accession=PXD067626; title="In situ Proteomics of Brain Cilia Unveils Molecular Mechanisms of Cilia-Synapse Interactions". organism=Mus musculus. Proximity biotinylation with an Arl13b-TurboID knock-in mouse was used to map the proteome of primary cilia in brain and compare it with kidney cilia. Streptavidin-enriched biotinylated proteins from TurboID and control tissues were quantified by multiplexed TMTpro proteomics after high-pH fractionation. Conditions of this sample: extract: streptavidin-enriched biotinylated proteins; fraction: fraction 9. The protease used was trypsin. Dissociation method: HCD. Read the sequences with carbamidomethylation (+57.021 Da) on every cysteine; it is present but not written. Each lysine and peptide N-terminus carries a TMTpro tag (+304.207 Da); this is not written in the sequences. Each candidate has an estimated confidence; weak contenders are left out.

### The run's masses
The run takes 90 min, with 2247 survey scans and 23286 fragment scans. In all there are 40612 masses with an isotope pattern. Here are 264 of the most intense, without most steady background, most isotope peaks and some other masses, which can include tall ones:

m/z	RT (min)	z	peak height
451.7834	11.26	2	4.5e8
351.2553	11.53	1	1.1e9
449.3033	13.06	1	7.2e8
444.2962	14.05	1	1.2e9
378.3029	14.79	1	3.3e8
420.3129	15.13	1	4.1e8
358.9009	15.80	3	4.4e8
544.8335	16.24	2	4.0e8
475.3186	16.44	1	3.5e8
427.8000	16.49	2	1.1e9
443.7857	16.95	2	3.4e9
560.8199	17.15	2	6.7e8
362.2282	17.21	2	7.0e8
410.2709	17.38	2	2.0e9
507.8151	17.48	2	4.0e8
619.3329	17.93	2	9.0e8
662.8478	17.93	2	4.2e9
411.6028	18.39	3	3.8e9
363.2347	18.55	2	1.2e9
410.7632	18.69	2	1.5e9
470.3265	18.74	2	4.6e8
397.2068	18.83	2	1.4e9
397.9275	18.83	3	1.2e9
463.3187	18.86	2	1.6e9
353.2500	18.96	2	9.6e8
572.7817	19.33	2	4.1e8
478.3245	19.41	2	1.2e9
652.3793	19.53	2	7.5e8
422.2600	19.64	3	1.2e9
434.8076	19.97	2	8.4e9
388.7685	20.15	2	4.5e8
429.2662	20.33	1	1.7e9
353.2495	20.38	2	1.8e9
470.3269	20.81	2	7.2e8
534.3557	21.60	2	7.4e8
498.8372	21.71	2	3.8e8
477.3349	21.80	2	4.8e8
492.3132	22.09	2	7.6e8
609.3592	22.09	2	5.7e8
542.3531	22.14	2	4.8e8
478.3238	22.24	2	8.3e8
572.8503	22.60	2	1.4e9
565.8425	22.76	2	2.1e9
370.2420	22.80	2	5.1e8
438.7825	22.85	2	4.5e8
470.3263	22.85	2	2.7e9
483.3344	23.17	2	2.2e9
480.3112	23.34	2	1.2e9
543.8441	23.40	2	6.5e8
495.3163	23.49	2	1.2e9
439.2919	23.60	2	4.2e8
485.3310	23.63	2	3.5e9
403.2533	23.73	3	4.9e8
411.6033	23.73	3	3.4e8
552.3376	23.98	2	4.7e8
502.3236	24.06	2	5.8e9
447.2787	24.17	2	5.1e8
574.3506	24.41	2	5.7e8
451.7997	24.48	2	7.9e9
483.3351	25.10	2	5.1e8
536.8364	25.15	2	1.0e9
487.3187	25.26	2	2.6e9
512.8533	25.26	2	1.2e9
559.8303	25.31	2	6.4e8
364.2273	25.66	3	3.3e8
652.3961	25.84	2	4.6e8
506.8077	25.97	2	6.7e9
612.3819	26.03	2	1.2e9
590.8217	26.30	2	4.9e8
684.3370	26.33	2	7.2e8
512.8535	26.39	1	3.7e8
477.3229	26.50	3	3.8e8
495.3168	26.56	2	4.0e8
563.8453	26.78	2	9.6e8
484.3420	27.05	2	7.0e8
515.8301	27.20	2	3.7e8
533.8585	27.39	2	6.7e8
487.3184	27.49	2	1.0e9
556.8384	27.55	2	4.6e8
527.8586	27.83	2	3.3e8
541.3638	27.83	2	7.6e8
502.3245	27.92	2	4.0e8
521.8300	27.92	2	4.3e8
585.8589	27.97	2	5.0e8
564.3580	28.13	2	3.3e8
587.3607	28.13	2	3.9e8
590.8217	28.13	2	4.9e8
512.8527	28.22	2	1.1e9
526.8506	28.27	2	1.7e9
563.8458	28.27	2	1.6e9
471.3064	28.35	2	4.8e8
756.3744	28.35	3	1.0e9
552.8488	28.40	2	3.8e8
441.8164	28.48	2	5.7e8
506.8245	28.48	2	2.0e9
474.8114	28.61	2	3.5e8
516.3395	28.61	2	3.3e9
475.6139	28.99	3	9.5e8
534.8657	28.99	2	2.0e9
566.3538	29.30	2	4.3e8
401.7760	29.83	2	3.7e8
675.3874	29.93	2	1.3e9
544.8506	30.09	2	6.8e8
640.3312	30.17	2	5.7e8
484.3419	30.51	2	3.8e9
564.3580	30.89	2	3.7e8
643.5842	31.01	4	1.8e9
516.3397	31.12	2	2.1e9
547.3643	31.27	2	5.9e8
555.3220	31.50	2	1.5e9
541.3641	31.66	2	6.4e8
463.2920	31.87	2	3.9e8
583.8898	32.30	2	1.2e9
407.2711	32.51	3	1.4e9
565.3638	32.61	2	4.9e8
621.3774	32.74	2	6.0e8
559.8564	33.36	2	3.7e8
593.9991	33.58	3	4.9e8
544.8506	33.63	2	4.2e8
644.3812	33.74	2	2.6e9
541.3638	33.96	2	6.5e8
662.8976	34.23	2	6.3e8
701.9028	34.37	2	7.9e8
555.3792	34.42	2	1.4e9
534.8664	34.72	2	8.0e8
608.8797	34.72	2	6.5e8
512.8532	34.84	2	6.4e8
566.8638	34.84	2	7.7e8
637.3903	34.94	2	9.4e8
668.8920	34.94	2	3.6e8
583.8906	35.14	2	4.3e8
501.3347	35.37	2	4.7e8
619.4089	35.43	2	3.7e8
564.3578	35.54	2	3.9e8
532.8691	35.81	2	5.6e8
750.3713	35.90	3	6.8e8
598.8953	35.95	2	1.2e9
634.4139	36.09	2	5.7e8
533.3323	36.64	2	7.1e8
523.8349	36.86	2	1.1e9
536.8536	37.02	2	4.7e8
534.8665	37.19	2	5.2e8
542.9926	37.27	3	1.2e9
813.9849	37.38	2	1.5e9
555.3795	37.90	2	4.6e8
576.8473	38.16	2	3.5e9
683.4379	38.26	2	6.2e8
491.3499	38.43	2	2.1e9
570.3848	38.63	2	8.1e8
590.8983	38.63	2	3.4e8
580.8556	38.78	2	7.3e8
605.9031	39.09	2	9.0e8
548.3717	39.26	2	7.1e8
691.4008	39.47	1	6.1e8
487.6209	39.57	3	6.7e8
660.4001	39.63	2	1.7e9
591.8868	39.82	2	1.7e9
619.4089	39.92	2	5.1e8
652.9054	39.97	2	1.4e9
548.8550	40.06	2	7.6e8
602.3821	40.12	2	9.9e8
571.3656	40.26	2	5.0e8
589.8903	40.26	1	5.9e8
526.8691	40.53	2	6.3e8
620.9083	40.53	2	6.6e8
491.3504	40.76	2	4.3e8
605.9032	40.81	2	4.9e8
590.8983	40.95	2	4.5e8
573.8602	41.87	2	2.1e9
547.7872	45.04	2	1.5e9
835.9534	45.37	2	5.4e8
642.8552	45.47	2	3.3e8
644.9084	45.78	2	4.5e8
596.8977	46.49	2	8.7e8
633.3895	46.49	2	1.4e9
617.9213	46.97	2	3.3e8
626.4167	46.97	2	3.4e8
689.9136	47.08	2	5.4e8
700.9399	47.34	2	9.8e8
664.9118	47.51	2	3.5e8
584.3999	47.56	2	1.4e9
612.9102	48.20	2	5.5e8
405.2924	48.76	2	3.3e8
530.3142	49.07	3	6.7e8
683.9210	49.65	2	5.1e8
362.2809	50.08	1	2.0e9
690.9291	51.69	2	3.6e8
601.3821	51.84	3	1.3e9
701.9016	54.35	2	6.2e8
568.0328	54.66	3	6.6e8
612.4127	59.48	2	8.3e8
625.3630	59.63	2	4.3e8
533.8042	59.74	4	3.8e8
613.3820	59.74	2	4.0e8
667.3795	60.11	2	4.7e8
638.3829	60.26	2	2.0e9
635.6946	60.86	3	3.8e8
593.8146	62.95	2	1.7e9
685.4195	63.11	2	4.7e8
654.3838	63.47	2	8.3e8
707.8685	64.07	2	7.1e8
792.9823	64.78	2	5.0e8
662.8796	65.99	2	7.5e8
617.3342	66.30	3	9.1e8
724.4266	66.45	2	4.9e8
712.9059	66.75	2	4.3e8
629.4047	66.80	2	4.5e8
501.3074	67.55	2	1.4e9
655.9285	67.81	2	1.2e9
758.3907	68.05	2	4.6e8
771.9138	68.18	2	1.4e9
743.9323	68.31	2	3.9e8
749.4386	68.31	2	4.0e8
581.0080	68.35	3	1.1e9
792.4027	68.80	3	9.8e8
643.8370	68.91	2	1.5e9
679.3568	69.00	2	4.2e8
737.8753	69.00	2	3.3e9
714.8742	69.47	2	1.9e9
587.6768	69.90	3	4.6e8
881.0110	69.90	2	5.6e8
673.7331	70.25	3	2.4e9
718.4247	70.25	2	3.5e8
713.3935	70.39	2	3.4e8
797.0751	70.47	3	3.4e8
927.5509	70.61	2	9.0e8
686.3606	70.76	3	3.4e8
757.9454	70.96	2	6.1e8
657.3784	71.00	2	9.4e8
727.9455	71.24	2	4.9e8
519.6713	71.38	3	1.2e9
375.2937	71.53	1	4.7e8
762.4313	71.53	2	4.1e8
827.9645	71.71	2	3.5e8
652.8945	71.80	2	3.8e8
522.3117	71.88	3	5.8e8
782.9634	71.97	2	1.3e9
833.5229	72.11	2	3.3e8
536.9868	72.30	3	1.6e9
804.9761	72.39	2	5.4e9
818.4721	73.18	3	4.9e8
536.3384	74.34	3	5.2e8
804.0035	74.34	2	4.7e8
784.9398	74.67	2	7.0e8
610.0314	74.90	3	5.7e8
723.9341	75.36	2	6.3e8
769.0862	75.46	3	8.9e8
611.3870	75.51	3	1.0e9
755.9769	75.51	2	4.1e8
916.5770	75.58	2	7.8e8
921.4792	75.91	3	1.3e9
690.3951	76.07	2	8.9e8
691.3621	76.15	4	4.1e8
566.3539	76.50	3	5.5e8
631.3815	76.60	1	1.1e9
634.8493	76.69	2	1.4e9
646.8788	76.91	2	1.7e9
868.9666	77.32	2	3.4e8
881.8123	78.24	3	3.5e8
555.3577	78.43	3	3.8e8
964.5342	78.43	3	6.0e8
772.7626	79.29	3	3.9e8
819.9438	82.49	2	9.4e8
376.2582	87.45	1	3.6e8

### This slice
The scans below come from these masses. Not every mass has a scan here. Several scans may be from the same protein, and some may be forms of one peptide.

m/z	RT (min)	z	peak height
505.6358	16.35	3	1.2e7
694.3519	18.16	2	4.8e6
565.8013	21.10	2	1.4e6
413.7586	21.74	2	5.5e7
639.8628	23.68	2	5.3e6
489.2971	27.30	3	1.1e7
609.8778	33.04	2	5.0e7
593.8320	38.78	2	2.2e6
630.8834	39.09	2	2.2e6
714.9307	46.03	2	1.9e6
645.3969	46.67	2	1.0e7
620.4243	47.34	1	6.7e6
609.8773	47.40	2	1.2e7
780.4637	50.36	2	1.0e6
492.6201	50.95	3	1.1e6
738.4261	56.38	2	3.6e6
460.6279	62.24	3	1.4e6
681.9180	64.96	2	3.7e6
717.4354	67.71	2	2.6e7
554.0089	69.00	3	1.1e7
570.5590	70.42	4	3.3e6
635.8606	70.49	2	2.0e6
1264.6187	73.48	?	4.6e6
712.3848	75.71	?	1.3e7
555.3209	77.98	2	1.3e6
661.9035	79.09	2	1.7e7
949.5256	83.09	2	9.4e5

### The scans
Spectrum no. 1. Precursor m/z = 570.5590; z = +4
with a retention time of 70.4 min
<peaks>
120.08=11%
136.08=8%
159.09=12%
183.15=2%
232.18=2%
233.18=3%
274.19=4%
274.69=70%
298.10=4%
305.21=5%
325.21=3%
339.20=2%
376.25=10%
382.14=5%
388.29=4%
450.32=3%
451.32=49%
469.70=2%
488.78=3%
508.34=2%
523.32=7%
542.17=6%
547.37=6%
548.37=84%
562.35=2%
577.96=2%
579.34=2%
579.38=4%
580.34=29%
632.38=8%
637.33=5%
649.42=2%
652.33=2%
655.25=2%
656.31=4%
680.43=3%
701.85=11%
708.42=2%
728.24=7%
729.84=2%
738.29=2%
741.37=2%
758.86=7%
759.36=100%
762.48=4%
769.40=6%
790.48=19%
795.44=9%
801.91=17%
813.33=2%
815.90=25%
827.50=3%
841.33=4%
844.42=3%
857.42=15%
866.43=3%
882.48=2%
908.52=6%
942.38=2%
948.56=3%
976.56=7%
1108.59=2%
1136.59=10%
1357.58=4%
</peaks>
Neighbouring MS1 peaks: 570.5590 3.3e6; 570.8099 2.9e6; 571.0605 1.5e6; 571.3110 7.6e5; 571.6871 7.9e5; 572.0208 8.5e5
Top hit: AFGPLWCHEDITPK (confidence 99%)
Protein: Protein furry homolog (Fry, E9Q8I9)
What each peak is: immonium F at 120.08 | immonium W at 159.09 | y2++ at 274.69 | internal CH at 298.10 | whole tag at 305.21 | y3++ at 325.21 | b1 at 376.25 | internal HED at 382.14 | y1 at 451.32 | b2 at 523.32 | internal CHED at 542.17 | y2 at 548.37 | b3 at 580.34 | b8++ at 637.33 | y3 at 649.42 | y8++ at 652.33 | b9++ at 701.85 | b10++ at 759.36 | a5 at 762.48 | b5 at 790.48 | b11++ at 815.90 | b12-H2O++ at 857.42 | b12++ at 866.43 | a6 at 948.56 | b6 at 976.56 | a7 at 1108.59 | b7 at 1136.59

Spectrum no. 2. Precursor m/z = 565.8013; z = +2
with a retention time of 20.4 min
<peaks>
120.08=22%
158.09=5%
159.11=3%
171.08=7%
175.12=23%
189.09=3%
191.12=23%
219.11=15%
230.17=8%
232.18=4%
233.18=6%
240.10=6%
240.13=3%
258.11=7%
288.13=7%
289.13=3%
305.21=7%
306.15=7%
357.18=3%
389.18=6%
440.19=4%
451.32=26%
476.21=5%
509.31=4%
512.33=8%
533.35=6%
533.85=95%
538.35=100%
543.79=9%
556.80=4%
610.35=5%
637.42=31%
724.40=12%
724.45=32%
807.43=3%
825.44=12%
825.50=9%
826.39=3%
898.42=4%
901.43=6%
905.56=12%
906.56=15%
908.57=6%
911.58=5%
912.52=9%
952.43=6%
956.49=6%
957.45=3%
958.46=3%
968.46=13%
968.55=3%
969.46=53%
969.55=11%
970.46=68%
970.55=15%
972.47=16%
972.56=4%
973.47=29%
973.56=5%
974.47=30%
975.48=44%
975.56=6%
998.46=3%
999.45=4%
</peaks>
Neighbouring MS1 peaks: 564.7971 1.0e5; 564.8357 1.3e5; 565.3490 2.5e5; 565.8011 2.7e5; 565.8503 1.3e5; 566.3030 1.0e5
Top hit: GFTNTMR (confidence 65%) or anything else (confidence 35%)
Protein: Pyruvate kinase PKM (Pkm, P52480), if the peptide is right
What each peak is: immonium F at 120.08 | y1-NH3 at 158.09 | y1 at 175.12 | y2-NH3 at 289.13 | whole tag at 305.21 | b2 at 509.31 | p-H2O++ at 556.80 | b3 at 610.35 | b4 at 724.40 | b5-H2O at 807.43 | b5 at 825.44 | b6 at 956.49

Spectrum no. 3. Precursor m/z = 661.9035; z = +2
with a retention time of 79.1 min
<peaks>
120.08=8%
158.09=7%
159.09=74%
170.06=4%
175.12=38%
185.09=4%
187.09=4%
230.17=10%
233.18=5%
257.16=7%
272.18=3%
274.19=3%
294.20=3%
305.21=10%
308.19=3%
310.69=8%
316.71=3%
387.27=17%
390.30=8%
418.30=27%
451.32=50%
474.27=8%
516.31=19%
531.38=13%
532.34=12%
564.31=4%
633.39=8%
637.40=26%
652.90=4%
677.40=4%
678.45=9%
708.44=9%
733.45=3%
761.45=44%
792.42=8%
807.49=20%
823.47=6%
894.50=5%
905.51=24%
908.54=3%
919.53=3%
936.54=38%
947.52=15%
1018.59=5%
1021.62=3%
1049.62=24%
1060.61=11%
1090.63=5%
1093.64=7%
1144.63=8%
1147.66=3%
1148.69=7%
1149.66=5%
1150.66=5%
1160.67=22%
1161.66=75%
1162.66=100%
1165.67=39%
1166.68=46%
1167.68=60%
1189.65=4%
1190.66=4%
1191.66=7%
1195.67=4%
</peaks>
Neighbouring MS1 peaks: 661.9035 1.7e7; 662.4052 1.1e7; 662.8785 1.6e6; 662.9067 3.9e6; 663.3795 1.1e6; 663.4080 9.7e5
Top hit: LLFEELVR (confidence 99%)
Protein: a variant or close relative of Pyruvate kinase PKM (Pkm, P52480)
What each peak is: immonium F at 120.08 | y1-NH3 at 158.09 | y1 at 175.12 | y2-NH3 at 257.16 | y2 at 274.19 | whole tag at 305.21 | y3 at 387.27 | a1 at 390.30 | b1 at 418.30 | y4 at 516.31 | b2 at 531.38 | p-H2O++ at 652.90 | b3 at 678.45 | y6 at 792.42 | b4 at 807.49 | y7 at 905.51 | a5 at 908.54 | b5 at 936.54 | a6 at 1021.62 | b6 at 1049.62 | b7 at 1148.69

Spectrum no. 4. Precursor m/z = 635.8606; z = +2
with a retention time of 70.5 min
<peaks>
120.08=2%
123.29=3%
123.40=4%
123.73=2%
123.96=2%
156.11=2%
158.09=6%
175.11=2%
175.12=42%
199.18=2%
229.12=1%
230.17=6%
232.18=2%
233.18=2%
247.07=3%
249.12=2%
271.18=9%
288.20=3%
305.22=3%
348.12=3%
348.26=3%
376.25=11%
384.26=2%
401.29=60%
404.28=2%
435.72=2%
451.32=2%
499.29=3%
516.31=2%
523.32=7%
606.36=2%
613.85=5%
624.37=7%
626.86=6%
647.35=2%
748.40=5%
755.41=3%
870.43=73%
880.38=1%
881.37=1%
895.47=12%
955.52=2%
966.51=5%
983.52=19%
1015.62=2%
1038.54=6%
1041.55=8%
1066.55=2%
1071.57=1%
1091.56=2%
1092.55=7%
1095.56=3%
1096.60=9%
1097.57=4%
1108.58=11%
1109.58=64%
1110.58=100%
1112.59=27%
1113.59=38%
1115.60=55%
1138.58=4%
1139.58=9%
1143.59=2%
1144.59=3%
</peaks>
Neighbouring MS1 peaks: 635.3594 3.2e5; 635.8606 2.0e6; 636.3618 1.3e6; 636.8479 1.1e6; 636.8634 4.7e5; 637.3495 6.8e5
Top hit: AFTMDILR (confidence 99%)
Protein: Dystonin (Dst, Q91ZU6)
What each peak is: immonium F at 120.08 | y1-NH3 at 158.09 | y1 at 175.12 | internal DI at 229.12 | internal MD at 247.07 | internal FT at 249.12 | y2-NH3 at 271.18 | y2 at 288.20 | whole tag at 305.22 | internal TMD at 348.12 | a1 at 348.26 | b1 at 376.25 | y3-NH3 at 384.26 | y3 at 401.29 | y4-NH3 at 499.29 | y4 at 516.31 | b2 at 523.32 | b3-H2O at 606.36 | b3 at 624.37 | p-H2O++ at 626.86 | y5 at 647.35 | y6 at 748.40 | b4 at 755.41 | b5 at 870.43 | y7 at 895.47 | a6 at 955.52 | b6 at 983.52 | b7 at 1096.60

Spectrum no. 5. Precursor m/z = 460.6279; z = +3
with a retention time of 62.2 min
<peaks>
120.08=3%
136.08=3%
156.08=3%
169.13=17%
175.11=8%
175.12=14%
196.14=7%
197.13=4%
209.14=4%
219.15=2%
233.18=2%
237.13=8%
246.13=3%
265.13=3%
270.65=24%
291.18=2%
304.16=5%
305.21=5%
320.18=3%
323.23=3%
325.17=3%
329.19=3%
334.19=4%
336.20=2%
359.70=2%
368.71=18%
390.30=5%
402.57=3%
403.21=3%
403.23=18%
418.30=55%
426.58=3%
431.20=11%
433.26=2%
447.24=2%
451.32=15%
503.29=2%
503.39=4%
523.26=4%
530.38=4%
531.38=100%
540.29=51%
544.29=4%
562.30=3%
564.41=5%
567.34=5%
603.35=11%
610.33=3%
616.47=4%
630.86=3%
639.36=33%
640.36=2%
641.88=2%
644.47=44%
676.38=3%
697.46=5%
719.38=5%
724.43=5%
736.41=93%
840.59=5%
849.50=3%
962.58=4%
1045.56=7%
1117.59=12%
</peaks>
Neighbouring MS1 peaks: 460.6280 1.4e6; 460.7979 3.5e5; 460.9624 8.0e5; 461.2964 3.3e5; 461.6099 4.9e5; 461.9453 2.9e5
Top hit: LLIPVHVER (confidence 99%)
Protein: Plexin-B1 (Plxnb1, Q8CJH3)
What each peak is: internal PV-CO at 169.13 | y1 at 175.12 | internal PV at 197.13 | internal VH-CO at 209.14 | internal VH at 237.13 | y4++ at 270.65 | y2 at 304.16 | whole tag at 305.21 | y5++ at 320.18 | internal PVH at 334.19 | internal VHV at 336.20 | y6-H2O++ at 359.70 | y6++ at 368.71 | a1 at 390.30 | y3 at 403.23 | b1 at 418.30 | internal PVHV at 433.26 | a2 at 503.39 | y4-NH3 at 523.26 | b2 at 531.38 | y4 at 540.29 | internal PVHVE at 562.30 | a3 at 616.47 | b3 at 644.47 | y6-NH3 at 719.38 | y6 at 736.41 | b5 at 840.59 | y7 at 849.50 | y8 at 962.58

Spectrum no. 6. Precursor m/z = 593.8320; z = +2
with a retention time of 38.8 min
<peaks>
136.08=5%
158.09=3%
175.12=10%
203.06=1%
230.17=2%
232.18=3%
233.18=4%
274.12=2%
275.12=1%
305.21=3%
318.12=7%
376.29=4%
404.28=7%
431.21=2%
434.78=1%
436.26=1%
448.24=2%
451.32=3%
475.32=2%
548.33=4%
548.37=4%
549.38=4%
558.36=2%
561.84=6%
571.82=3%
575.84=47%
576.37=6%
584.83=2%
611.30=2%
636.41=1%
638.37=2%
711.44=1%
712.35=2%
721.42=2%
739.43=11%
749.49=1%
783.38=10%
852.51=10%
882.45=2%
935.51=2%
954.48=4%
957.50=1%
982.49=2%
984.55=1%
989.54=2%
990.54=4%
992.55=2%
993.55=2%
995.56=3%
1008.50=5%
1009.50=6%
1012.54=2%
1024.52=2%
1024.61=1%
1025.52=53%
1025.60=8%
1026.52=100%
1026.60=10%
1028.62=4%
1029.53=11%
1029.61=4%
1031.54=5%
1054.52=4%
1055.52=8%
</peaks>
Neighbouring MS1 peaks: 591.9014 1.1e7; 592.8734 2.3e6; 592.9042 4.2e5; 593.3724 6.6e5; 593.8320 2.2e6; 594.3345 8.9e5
Top hit: VATYLCR (confidence 99%)
Protein: Protein furry homolog (Fry, E9Q8I9)
What each peak is: immonium Y at 136.08 | y1-NH3 at 158.09 | y1 at 175.12 | whole tag at 305.21 | y2-NH3 at 318.12 | a1 at 376.29 | b1 at 404.28 | y3-NH3 at 431.21 | y3 at 448.24 | b2 at 475.32 | a3 at 548.37 | b3-H2O at 558.36 | b3 at 576.37 | p-H2O++ at 584.83 | y4 at 611.30 | a4 at 711.44 | y5 at 712.35 | b4-H2O at 721.42 | b4 at 739.43 | y6 at 783.38 | b5 at 852.51 | a6 at 984.55 | b6 at 1012.54

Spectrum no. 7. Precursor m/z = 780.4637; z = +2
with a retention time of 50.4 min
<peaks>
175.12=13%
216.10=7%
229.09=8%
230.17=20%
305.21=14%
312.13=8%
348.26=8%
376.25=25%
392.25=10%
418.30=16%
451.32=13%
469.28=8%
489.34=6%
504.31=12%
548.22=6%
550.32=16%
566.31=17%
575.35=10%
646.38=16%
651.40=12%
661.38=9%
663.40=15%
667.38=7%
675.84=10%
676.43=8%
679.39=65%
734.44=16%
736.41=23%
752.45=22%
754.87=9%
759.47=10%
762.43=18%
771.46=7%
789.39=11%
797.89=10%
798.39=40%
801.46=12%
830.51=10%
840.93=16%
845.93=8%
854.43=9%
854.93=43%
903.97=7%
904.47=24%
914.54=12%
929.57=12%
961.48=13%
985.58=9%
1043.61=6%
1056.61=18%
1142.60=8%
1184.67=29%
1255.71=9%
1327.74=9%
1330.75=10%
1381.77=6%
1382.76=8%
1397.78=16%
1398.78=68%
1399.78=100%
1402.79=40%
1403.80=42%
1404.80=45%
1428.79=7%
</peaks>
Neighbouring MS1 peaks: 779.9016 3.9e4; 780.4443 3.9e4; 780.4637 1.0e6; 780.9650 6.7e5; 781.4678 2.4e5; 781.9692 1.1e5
Top hit: AQAALAVNISAAR (confidence 99%)
Protein: T-complex protein 1 subunit zeta (Cct6a, P80317)
What each peak is: y1 at 175.12 | whole tag at 305.21 | a1 at 348.26 | b1 at 376.25 | b2 at 504.31 | b3 at 575.35 | b4 at 646.38 | b5 at 759.47 | p-H2O++ at 771.46 | y8 at 801.46 | b6 at 830.51 | y9 at 914.54 | b7 at 929.57 | y10 at 985.58 | b8 at 1043.61 | y11 at 1056.61 | y12 at 1184.67

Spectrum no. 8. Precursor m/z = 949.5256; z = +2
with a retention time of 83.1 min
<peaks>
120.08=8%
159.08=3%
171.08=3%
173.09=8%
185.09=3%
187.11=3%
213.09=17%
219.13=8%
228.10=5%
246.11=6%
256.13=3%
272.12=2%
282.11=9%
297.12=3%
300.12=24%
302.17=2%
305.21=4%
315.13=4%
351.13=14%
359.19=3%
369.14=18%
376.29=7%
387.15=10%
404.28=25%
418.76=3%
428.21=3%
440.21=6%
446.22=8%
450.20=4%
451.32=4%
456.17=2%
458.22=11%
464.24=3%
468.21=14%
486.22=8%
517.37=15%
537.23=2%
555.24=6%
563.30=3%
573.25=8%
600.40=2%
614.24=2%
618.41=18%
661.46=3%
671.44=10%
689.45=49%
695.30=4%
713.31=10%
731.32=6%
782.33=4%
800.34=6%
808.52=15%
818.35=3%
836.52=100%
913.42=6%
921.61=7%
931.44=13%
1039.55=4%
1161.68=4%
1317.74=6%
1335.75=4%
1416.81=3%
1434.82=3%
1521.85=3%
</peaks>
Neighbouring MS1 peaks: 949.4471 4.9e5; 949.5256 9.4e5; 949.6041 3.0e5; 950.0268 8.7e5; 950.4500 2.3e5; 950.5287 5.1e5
Top hit: VLTAFLPDSSVSGTSL (confidence 99%)
Protein: Protein furry homolog (Fry, E9Q8I9)
What each peak is: immonium F at 120.08 | internal GT at 159.08 | internal TA at 173.09 | internal PD-CO at 185.09 | internal SV at 187.11 | internal PD at 213.09 | y2 at 219.13 | internal SGT-H2O at 228.10 | internal SGT at 246.11 | internal PDS-H2O at 282.11 | internal PDS at 300.12 | y3-H2O at 302.17 | whole tag at 305.21 | y4-H2O at 359.19 | a1 at 376.29 | internal PDSS at 387.15 | b1 at 404.28 | y5-H2O at 446.22 | y5 at 464.24 | internal PDSSV at 486.22 | b2 at 517.37 | y6 at 563.30 | internal PDSSVS at 573.25 | b3-H2O at 600.40 | b3 at 618.41 | a4 at 661.46 | b4-H2O at 671.44 | b4 at 689.45 | a5 at 808.52 | b5 at 836.52 | y10-H2O at 931.44 | b8 at 1161.68 | b10-H2O at 1317.74 | b10 at 1335.75 | b11-H2O at 1416.81 | b11 at 1434.82 | b12 at 1521.85

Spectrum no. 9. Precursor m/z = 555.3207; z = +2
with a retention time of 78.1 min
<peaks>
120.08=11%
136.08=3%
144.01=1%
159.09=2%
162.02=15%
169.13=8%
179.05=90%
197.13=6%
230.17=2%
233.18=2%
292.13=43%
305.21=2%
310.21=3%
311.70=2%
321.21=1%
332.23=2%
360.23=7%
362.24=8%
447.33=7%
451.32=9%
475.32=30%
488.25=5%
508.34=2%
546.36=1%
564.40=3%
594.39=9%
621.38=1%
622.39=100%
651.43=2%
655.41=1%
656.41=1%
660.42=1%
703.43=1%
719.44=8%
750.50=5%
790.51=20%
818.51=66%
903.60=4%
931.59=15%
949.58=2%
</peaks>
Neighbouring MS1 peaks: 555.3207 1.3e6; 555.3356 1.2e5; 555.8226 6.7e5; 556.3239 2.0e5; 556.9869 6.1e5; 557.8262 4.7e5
Top hit: GIFPVLC (confidence 99%)
Protein: Pyruvate kinase PKM (Pkm, P52480)
What each peak is: immonium F at 120.08 | internal PV-CO at 169.13 | y1 at 179.05 | internal PV at 197.13 | y2 at 292.13 | whole tag at 305.21 | internal PVL at 310.21 | b1 at 362.24 | a2 at 447.33 | b2 at 475.32 | y4 at 488.25 | a3 at 594.39 | b3 at 622.39 | b4 at 719.44 | a5 at 790.51 | b5 at 818.51 | a6 at 903.60 | b6 at 931.59

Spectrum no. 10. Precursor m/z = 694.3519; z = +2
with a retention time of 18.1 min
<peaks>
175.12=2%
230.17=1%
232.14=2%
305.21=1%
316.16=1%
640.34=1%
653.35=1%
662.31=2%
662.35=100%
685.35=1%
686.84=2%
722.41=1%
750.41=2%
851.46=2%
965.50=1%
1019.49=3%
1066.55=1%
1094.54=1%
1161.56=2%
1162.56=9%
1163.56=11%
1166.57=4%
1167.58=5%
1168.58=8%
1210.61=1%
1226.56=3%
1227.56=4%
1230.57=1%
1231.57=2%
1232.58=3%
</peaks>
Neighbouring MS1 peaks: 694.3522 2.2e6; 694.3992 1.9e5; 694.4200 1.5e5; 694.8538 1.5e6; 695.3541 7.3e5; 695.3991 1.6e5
Top hit: PGSGFTNTM[Oxidation]R (confidence 90%)
Protein: Pyruvate kinase PKM (Pkm, P52480)
What each peak is: y1 at 175.12 | whole tag at 305.21 | p-CH4SO++ at 662.35 | p-H2O++ at 685.35 | a5 at 722.41 | b5 at 750.41 | b6 at 851.46 | b7 at 965.50 | b8 at 1066.55

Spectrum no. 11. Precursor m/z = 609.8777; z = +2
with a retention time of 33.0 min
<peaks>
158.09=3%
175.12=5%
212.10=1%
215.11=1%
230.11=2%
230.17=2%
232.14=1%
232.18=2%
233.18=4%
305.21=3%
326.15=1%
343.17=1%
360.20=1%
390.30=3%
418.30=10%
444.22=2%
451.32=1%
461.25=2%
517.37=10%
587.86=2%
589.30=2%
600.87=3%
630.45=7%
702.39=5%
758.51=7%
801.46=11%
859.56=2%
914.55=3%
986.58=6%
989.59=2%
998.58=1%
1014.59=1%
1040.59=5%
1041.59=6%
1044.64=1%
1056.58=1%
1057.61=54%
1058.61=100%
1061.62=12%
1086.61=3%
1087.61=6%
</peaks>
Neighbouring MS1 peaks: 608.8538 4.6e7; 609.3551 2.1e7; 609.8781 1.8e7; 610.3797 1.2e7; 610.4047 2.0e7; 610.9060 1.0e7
Top hit: LVIQTQGR (confidence 99%)
Protein: Protein furry homolog (Fry, E9Q8I9)
What each peak is: y1-NH3 at 158.09 | y1 at 175.12 | y2-NH3 at 215.11 | y2 at 232.14 | whole tag at 305.21 | y3-NH3 at 343.17 | y3 at 360.20 | a1 at 390.30 | b1 at 418.30 | y4-NH3 at 444.22 | y4 at 461.25 | b2 at 517.37 | y5 at 589.30 | p-H2O++ at 600.87 | b3 at 630.45 | y6 at 702.39 | b4 at 758.51 | y7 at 801.46 | b5 at 859.56 | b7 at 1044.64

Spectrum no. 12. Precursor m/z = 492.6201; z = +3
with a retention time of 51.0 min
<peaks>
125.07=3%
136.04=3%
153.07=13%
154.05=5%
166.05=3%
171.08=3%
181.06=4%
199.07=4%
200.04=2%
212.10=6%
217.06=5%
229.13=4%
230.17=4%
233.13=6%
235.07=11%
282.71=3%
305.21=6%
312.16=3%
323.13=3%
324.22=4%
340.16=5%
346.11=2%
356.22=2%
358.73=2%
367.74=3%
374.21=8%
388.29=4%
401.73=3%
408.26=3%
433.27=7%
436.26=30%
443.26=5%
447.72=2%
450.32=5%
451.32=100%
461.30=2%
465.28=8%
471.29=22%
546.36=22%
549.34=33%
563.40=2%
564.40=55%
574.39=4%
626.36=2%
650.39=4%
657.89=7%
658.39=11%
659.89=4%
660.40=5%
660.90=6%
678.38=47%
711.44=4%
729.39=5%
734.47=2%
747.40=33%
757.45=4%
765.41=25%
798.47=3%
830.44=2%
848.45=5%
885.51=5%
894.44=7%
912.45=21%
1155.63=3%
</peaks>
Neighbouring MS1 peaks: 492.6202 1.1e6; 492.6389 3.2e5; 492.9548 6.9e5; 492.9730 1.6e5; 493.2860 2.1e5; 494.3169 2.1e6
Top hit: MLESM[Oxidation]IK (confidence 99%)
Protein: Pyruvate kinase PKM (Pkm, P52480)
What each peak is: internal SM[Oxidation]-H2O at 217.06 | internal SM[Oxidation] at 235.07 | y2++ at 282.71 | whole tag at 305.21 | y3-CH4SO++ at 324.22 | y3++ at 356.22 | a1 at 408.26 | b1 at 436.26 | y1 at 451.32 | p-CH4SO+++ at 471.29 | b2 at 549.34 | y2 at 564.40 | a3 at 650.39 | b3 at 678.38 | y3 at 711.44 | y4-CH4SO at 734.47 | b4-H2O at 747.40 | b4 at 765.41 | y4 at 798.47 | b5-CH4SO at 848.45 | b5-H2O at 894.44 | b5 at 912.45

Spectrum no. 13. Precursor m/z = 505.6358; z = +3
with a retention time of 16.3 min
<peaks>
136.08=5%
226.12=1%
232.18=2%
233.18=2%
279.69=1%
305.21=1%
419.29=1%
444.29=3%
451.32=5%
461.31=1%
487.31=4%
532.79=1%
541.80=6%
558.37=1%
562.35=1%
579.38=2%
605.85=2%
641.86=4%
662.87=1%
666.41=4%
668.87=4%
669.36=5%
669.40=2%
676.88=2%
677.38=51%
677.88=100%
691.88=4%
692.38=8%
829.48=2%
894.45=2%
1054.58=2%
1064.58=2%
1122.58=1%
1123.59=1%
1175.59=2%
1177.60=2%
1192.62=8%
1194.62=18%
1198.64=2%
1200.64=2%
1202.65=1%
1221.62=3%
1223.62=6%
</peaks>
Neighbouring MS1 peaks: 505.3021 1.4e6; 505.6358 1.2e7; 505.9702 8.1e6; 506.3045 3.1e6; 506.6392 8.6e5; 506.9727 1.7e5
Top hit: RPQYSQK (confidence 90%)
Protein: Protein furry homolog (Fry, E9Q8I9)
What each peak is: immonium Y at 136.08 | b2++ at 279.69 | whole tag at 305.21 | y1 at 451.32 | b1 at 461.31 | b6++ at 532.79 | b2 at 558.37 | y2-NH3 at 562.35 | y2 at 579.38 | y3 at 666.41 | b3-NH3 at 669.40 | y4 at 829.48 | y6 at 1054.58 | b6 at 1064.58

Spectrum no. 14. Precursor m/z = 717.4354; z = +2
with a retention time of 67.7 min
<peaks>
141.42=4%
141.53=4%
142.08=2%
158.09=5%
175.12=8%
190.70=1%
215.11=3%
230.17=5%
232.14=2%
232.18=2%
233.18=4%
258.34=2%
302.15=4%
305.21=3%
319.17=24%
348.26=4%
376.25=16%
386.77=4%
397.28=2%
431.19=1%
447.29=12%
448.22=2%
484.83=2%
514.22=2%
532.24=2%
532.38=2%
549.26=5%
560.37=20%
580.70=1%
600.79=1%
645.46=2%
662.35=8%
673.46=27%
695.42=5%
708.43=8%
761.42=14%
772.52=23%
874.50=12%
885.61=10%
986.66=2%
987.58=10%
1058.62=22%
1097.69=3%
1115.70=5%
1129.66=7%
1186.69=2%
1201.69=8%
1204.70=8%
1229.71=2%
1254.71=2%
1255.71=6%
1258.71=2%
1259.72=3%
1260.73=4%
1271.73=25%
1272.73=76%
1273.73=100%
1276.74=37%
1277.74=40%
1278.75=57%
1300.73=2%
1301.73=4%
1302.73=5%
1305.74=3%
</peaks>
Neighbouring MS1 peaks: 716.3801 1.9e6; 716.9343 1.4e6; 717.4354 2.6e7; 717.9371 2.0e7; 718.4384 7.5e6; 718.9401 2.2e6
Top hit: AALIVLTESGR (confidence 99%)
Protein: a variant or close relative of Pyruvate kinase PKM (Pkm, P52480)
What each peak is: y1-NH3 at 158.09 | y1 at 175.12 | y2-NH3 at 215.11 | y2 at 232.14 | y3-NH3 at 302.15 | whole tag at 305.21 | y3 at 319.17 | a1 at 348.26 | b1 at 376.25 | internal ALIV at 397.28 | y4-NH3 at 431.19 | b2 at 447.29 | y4 at 448.22 | y5-NH3 at 532.24 | a3 at 532.38 | y5 at 549.26 | b3 at 560.37 | a4 at 645.46 | y6 at 662.35 | b4 at 673.46 | p-H2O++ at 708.43 | y7 at 761.42 | b5 at 772.52 | y8 at 874.50 | b6 at 885.61 | b7 at 986.66 | y9 at 987.58 | y10 at 1058.62 | b8-H2O at 1097.69 | b8 at 1115.70

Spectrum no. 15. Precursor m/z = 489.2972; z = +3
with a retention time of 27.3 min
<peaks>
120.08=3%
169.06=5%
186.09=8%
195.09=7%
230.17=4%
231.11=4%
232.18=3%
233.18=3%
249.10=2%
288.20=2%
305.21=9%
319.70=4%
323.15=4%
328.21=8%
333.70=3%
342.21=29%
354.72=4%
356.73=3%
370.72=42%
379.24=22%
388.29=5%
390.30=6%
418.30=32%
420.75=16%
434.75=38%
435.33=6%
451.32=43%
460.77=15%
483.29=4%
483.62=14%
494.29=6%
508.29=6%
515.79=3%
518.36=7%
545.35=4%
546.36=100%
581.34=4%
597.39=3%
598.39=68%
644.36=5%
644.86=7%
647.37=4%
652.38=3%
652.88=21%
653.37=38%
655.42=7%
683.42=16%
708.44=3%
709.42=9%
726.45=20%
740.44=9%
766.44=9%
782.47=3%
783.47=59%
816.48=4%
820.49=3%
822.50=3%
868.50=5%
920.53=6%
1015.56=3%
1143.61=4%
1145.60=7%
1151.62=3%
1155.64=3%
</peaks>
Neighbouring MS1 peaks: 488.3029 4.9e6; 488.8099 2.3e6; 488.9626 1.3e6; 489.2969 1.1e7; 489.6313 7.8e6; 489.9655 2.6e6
Top hit: LQHGQFK (confidence 99%)
Protein: Plexin-B1 (Plxnb1, Q8CJH3)
What each peak is: immonium F at 120.08 | internal GQ at 186.09 | internal HG at 195.09 | whole tag at 305.21 | internal QHG at 323.15 | b3-NH3++ at 333.70 | b3++ at 342.21 | b4++ at 370.72 | a1 at 390.30 | b1 at 418.30 | b5++ at 434.75 | y1 at 451.32 | y5++ at 460.77 | p-H2O+++ at 483.29 | p-NH3+++ at 483.62 | b6++ at 508.29 | a2 at 518.36 | b2 at 546.36 | y2 at 598.39 | a3 at 655.42 | b3 at 683.42 | y3-H2O at 708.44 | y3-NH3 at 709.42 | y3 at 726.45 | b4 at 740.44 | y4-NH3 at 766.44 | y4 at 783.47 | b5 at 868.50 | y5 at 920.53 | b6 at 1015.56

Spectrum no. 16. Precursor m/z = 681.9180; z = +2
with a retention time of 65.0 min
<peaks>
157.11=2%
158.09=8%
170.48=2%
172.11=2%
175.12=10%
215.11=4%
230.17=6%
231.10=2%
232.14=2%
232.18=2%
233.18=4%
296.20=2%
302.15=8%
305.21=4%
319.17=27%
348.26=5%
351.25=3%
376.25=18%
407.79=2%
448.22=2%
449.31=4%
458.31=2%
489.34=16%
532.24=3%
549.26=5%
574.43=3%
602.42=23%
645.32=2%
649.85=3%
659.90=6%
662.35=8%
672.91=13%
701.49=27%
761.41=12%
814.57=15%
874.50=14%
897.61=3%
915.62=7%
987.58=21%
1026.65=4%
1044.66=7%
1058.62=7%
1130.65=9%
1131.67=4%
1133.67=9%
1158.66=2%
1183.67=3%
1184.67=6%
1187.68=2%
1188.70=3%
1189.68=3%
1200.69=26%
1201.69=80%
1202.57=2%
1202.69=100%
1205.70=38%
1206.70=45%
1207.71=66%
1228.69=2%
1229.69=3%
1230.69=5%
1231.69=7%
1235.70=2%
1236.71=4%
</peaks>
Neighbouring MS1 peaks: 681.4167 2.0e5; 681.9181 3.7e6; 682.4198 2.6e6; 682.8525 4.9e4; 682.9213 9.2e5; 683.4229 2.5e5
Against scan 14, the neutral mass is about 71.03 Da lighter. Recurring here: that scan's y2, y3, y4, y5, y6, y7, y8 and y9. Shifted by that mass: that scan's b3 to 489.34 (b2 here), b4 to 602.42 (b3 here), b5 to 701.49 (b4 here), b6 to 814.57 (b5 here), b7 to 915.62 (b6 here).
Top hit: ALIVLTESGR (confidence 99%)
Protein: a variant or close relative of Pyruvate kinase PKM (Pkm, P52480)
What each peak is: y1-H2O at 157.11 | y1-NH3 at 158.09 | y1 at 175.12 | y2-NH3 at 215.11 | y2 at 232.14 | y3-NH3 at 302.15 | whole tag at 305.21 | y3 at 319.17 | a1 at 348.26 | b1 at 376.25 | y4 at 448.22 | b2 at 489.34 | y5-NH3 at 532.24 | y5 at 549.26 | a3 at 574.43 | b3 at 602.42 | y6-NH3 at 645.32 | y6 at 662.35 | p-H2O++ at 672.91 | b4 at 701.49 | y7 at 761.41 | b5 at 814.57 | y8 at 874.50 | b6-H2O at 897.61 | b6 at 915.62 | y9 at 987.58 | b7-H2O at 1026.65 | b7 at 1044.66

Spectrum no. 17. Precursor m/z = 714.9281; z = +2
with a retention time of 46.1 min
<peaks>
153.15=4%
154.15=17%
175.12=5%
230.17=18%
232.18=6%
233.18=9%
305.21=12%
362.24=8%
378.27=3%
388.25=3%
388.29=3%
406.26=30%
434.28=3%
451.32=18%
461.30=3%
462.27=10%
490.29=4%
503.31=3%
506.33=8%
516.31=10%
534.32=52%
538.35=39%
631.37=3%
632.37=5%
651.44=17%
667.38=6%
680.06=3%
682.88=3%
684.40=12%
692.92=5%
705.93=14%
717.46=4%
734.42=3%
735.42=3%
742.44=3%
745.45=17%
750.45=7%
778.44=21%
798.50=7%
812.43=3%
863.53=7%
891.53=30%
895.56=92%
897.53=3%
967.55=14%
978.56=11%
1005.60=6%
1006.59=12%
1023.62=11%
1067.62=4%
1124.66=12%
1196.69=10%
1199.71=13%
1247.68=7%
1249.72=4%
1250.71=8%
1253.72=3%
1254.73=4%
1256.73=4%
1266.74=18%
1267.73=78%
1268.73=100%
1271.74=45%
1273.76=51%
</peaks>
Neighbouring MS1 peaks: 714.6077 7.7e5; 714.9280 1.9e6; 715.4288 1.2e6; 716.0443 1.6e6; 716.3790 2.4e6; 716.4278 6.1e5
Top hit: GVGGGIPPITTR (confidence 90%)
Protein: Plexin-B1 (Plxnb1, Q8CJH3)
What each peak is: y1 at 175.12 | whole tag at 305.21 | b1 at 362.24 | b2 at 461.30 | y4 at 490.29 | b5 at 632.37 | y6-NH3 at 667.38 | y6 at 684.40 | a6 at 717.46 | b6 at 745.45 | y11 at 1067.62

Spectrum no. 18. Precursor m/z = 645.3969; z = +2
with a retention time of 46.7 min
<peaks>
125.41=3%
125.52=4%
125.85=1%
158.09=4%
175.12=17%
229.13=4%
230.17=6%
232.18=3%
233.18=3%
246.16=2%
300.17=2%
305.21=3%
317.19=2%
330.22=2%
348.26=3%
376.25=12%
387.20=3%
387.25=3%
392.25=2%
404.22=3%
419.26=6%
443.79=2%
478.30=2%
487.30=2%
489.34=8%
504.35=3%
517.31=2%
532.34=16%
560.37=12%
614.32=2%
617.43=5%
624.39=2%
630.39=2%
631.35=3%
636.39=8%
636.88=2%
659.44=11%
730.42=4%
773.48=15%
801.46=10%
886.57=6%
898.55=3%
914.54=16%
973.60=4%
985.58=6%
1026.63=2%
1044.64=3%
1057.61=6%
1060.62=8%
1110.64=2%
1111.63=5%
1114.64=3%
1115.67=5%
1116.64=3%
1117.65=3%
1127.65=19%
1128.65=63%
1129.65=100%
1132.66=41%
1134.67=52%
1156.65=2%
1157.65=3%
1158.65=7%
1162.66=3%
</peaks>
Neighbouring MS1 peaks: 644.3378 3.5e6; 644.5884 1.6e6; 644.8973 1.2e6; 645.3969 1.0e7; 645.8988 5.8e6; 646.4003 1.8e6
Compared with scan 7, this peptide measures about 270.13 Da lighter. Recurring here: that scan's b1, y1, y8 and y9. Moved by the same mass: scan 7's b5 to 489.34 (b2 here), b6 to 560.37 (b3 here), b7 to 659.44 (b4 here), b8 to 773.48 (b5 here).
Top hit: ALAVNISAAR (confidence 99%)
Protein: T-complex protein 1 subunit zeta (Cct6a, P80317)
What each peak is: y1-NH3 at 158.09 | y1 at 175.12 | y2-NH3 at 229.13 | y2 at 246.16 | y3-NH3 at 300.17 | whole tag at 305.21 | y3 at 317.19 | a1 at 348.26 | b1 at 376.25 | y4-NH3 at 387.20 | y4 at 404.22 | b2 at 489.34 | y5 at 517.31 | b3 at 560.37 | y6-NH3 at 614.32 | y6 at 631.35 | p-H2O++ at 636.39 | p-NH3++ at 636.88 | b4 at 659.44 | y7 at 730.42 | b5 at 773.48 | y8 at 801.46 | b6 at 886.57 | y9 at 914.54 | b7 at 973.60 | b8-H2O at 1026.63 | b8 at 1044.64 | b9 at 1115.67

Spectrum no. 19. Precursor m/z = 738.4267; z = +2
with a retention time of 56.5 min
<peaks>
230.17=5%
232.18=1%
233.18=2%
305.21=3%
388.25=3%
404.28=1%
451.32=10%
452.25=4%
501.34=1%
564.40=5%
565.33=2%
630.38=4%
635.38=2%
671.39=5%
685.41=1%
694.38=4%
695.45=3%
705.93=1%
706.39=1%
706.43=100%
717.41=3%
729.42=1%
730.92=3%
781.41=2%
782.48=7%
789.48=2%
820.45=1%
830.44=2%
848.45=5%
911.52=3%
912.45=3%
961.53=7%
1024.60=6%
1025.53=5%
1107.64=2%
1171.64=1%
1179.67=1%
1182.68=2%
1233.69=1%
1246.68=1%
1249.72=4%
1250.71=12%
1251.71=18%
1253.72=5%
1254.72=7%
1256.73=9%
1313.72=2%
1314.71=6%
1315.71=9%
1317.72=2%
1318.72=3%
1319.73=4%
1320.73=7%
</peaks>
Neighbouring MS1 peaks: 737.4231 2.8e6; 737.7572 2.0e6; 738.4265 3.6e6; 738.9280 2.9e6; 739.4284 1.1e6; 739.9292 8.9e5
The same neutral mass as scan 12, in a different charge state, but 5 min later. A modification may sit on another residue here, which would move the fragments between the two sites. Recurring here: scan 12's b5, y1 and y2.
Top hit: M[Oxidation]LESMIK (confidence 99%)
Protein: Pyruvate kinase PKM (Pkm, P52480)
What each peak is: whole tag at 305.21 | y1 at 451.32 | b1 at 452.25 | b2-CH4SO at 501.34 | y2 at 564.40 | b2 at 565.33 | b3-CH4SO at 630.38 | b3 at 694.38 | y3 at 695.45 | p-CH4SO++ at 706.43 | b4-CH4SO at 717.41 | p-H2O++ at 729.42 | b4 at 781.41 | y4 at 782.48 | b5-CH4SO at 848.45 | y5 at 911.52 | b5 at 912.45 | b6-CH4SO at 961.53 | y6 at 1024.60 | b6 at 1025.53

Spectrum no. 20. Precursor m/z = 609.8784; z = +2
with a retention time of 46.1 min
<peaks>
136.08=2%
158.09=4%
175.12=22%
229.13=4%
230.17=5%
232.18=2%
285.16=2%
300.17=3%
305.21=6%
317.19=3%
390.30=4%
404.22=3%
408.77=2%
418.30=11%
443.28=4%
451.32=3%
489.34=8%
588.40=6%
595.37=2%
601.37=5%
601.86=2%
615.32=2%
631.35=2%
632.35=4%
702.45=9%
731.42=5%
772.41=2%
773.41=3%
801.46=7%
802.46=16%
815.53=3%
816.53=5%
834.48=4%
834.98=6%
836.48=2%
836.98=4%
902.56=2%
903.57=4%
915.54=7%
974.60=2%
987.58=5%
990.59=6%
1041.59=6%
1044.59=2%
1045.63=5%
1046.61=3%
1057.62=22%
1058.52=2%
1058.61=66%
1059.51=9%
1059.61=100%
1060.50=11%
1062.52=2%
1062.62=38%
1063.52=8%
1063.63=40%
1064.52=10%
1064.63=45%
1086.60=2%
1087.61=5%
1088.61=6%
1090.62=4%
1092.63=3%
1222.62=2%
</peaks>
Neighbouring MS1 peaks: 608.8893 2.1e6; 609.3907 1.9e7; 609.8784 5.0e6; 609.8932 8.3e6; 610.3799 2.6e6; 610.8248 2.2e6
Against scan 18, this peptide measures about 71.04 Da lighter. The peaks in common include that scan's y1, y3, y4, y6 and y8. Shifted by that mass: scan 18's b2 to 418.30 (b1 here), b3 to 489.34 (b2 here), b4 to 588.40 (b3 here), b5 to 702.45 (b4 here), b6 to 815.53 (b5 here).
Top hit: LAVNISAAR (confidence 99%)
Protein: T-complex protein 1 subunit zeta (Cct6a, P80317)
What each peak is: y1-NH3 at 158.09 | y1 at 175.12 | y2-NH3 at 229.13 | y3-NH3 at 300.17 | whole tag at 305.21 | y3 at 317.19 | a1 at 390.30 | y4 at 404.22 | b1 at 418.30 | b2 at 489.34 | b3 at 588.40 | y6 at 631.35 | b4 at 702.45 | y8 at 801.46 | b5 at 815.53 | b6 at 902.56

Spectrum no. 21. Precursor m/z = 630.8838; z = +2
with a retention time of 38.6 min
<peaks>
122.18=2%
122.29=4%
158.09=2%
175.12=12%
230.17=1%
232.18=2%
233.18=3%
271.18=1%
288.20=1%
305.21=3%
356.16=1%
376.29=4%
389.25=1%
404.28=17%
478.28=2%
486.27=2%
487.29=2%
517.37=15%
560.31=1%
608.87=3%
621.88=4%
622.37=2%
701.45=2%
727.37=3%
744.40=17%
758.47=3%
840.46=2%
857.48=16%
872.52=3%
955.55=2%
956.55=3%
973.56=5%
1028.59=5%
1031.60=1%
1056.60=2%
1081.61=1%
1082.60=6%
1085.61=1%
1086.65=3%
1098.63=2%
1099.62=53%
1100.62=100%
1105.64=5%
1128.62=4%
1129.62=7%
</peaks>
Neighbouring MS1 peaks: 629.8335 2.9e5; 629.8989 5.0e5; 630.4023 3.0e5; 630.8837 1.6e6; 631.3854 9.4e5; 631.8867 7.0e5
Top hit: VLPSGNTLR (confidence 99%)
Protein: Protein furry homolog (Fry, E9Q8I9)
What each peak is: y1-NH3 at 158.09 | y1 at 175.12 | y2-NH3 at 271.18 | y2 at 288.20 | whole tag at 305.21 | internal PSGN at 356.16 | a1 at 376.29 | y3 at 389.25 | b1 at 404.28 | y4-NH3 at 486.27 | b2 at 517.37 | y5 at 560.31 | p-H2O++ at 621.88 | p-NH3++ at 622.37 | b4 at 701.45 | y7-NH3 at 727.37 | y7 at 744.40 | b5 at 758.47 | y8-NH3 at 840.46 | y8 at 857.48 | b6 at 872.52 | b7-H2O at 955.55 | b7 at 973.56 | b8 at 1086.65

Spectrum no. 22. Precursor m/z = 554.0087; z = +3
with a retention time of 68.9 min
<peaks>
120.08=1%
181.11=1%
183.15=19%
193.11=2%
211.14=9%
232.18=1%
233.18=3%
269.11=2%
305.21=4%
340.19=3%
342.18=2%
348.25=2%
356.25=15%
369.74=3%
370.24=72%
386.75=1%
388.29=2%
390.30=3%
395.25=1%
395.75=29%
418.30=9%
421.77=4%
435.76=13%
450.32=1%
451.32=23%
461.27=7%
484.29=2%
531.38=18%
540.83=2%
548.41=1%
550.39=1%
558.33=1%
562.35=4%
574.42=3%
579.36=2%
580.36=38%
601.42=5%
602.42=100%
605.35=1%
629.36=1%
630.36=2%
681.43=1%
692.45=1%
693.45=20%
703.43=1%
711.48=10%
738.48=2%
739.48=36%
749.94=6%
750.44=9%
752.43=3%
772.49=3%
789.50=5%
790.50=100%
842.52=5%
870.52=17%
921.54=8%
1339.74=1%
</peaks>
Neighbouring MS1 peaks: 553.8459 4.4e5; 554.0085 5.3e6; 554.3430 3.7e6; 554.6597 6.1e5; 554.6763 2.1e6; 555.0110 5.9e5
Top hit: LLAHMPLEK (confidence 99%)
Protein: Protein furry homolog (Fry, E9Q8I9)
What each peak is: internal PL-CO at 183.15 | internal PL at 211.14 | internal HM at 269.11 | whole tag at 305.21 | internal PLE at 340.19 | internal MPL at 342.18 | b4++ at 370.24 | y4-H2O++ at 386.75 | a1 at 390.30 | y4++ at 395.75 | b1 at 418.30 | b5++ at 435.76 | y1 at 451.32 | y5++ at 461.27 | b6++ at 484.29 | b2 at 531.38 | b7++ at 540.83 | y2-H2O at 562.35 | a3 at 574.42 | y2 at 580.36 | b3 at 602.42 | b8++ at 605.35 | y3 at 693.45 | a4 at 711.48 | b4 at 739.48 | y4-H2O at 772.49 | y4 at 790.50 | a5 at 842.52 | b5 at 870.52 | y5 at 921.54

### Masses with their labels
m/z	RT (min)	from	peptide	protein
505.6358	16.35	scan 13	RPQYSQK	Fry
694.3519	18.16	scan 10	PGSGFTNTM[Oxidation]R	Pkm
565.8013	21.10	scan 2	GFTNTMR (uncertain)	Pkm, if the peptide is right
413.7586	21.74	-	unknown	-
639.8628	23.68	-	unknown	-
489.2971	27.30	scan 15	LQHGQFK	Plxnb1
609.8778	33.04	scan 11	LVIQTQGR	Fry
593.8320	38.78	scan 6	VATYLCR	Fry
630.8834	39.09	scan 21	VLPSGNTLR	Fry
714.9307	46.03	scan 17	GVGGGIPPITTR	Plxnb1
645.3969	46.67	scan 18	ALAVNISAAR	Cct6a
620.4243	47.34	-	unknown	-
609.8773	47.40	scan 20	LAVNISAAR	Cct6a
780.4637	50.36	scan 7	AQAALAVNISAAR	Cct6a
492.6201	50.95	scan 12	MLESM[Oxidation]IK	Pkm
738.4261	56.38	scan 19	M[Oxidation]LESMIK	Pkm
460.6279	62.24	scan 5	LLIPVHVER	Plxnb1
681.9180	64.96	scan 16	ALIVLTESGR	a variant or close relative of Pkm
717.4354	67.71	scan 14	AALIVLTESGR	a variant or close relative of Pkm
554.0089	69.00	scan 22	LLAHMPLEK	Fry
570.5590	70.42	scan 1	AFGPLWCHEDITPK	Fry
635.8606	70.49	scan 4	AFTMDILR	Dst
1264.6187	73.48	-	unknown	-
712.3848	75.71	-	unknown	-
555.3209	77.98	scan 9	GIFPVLC	Pkm
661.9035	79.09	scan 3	LLFEELVR	a variant or close relative of Pkm
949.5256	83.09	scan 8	VLTAFLPDSSVSGTSL	Fry

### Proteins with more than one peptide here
- Scans 1, 6, 8, 11, 13, 21 and 22: 7 peptides of Protein furry homolog (Fry, E9Q8I9). These scans cover residues 524-532, 698-705, 1478-1484, 1803-1816, 2078-2086, 2393-2399 and 3005-3020 of its 3020 residues.
- Scans 3, 9, 10, 12, 14, 16 and 19: 6 peptides of Pyruvate kinase PKM (Pkm, P52480) or of its close relatives. Scan 2 may belong here too.
- Scans 5, 15 and 17: 3 peptides of Plexin-B1 (Plxnb1, Q8CJH3). These scans cover residues 176-187, 921-929 and 1239-1245 of its 2119 residues.
- Scans 7, 18 and 20: 3 peptides of T-complex protein 1 subunit zeta (Cct6a, P80317). These scans cover residues 16-28 of its 531 residues.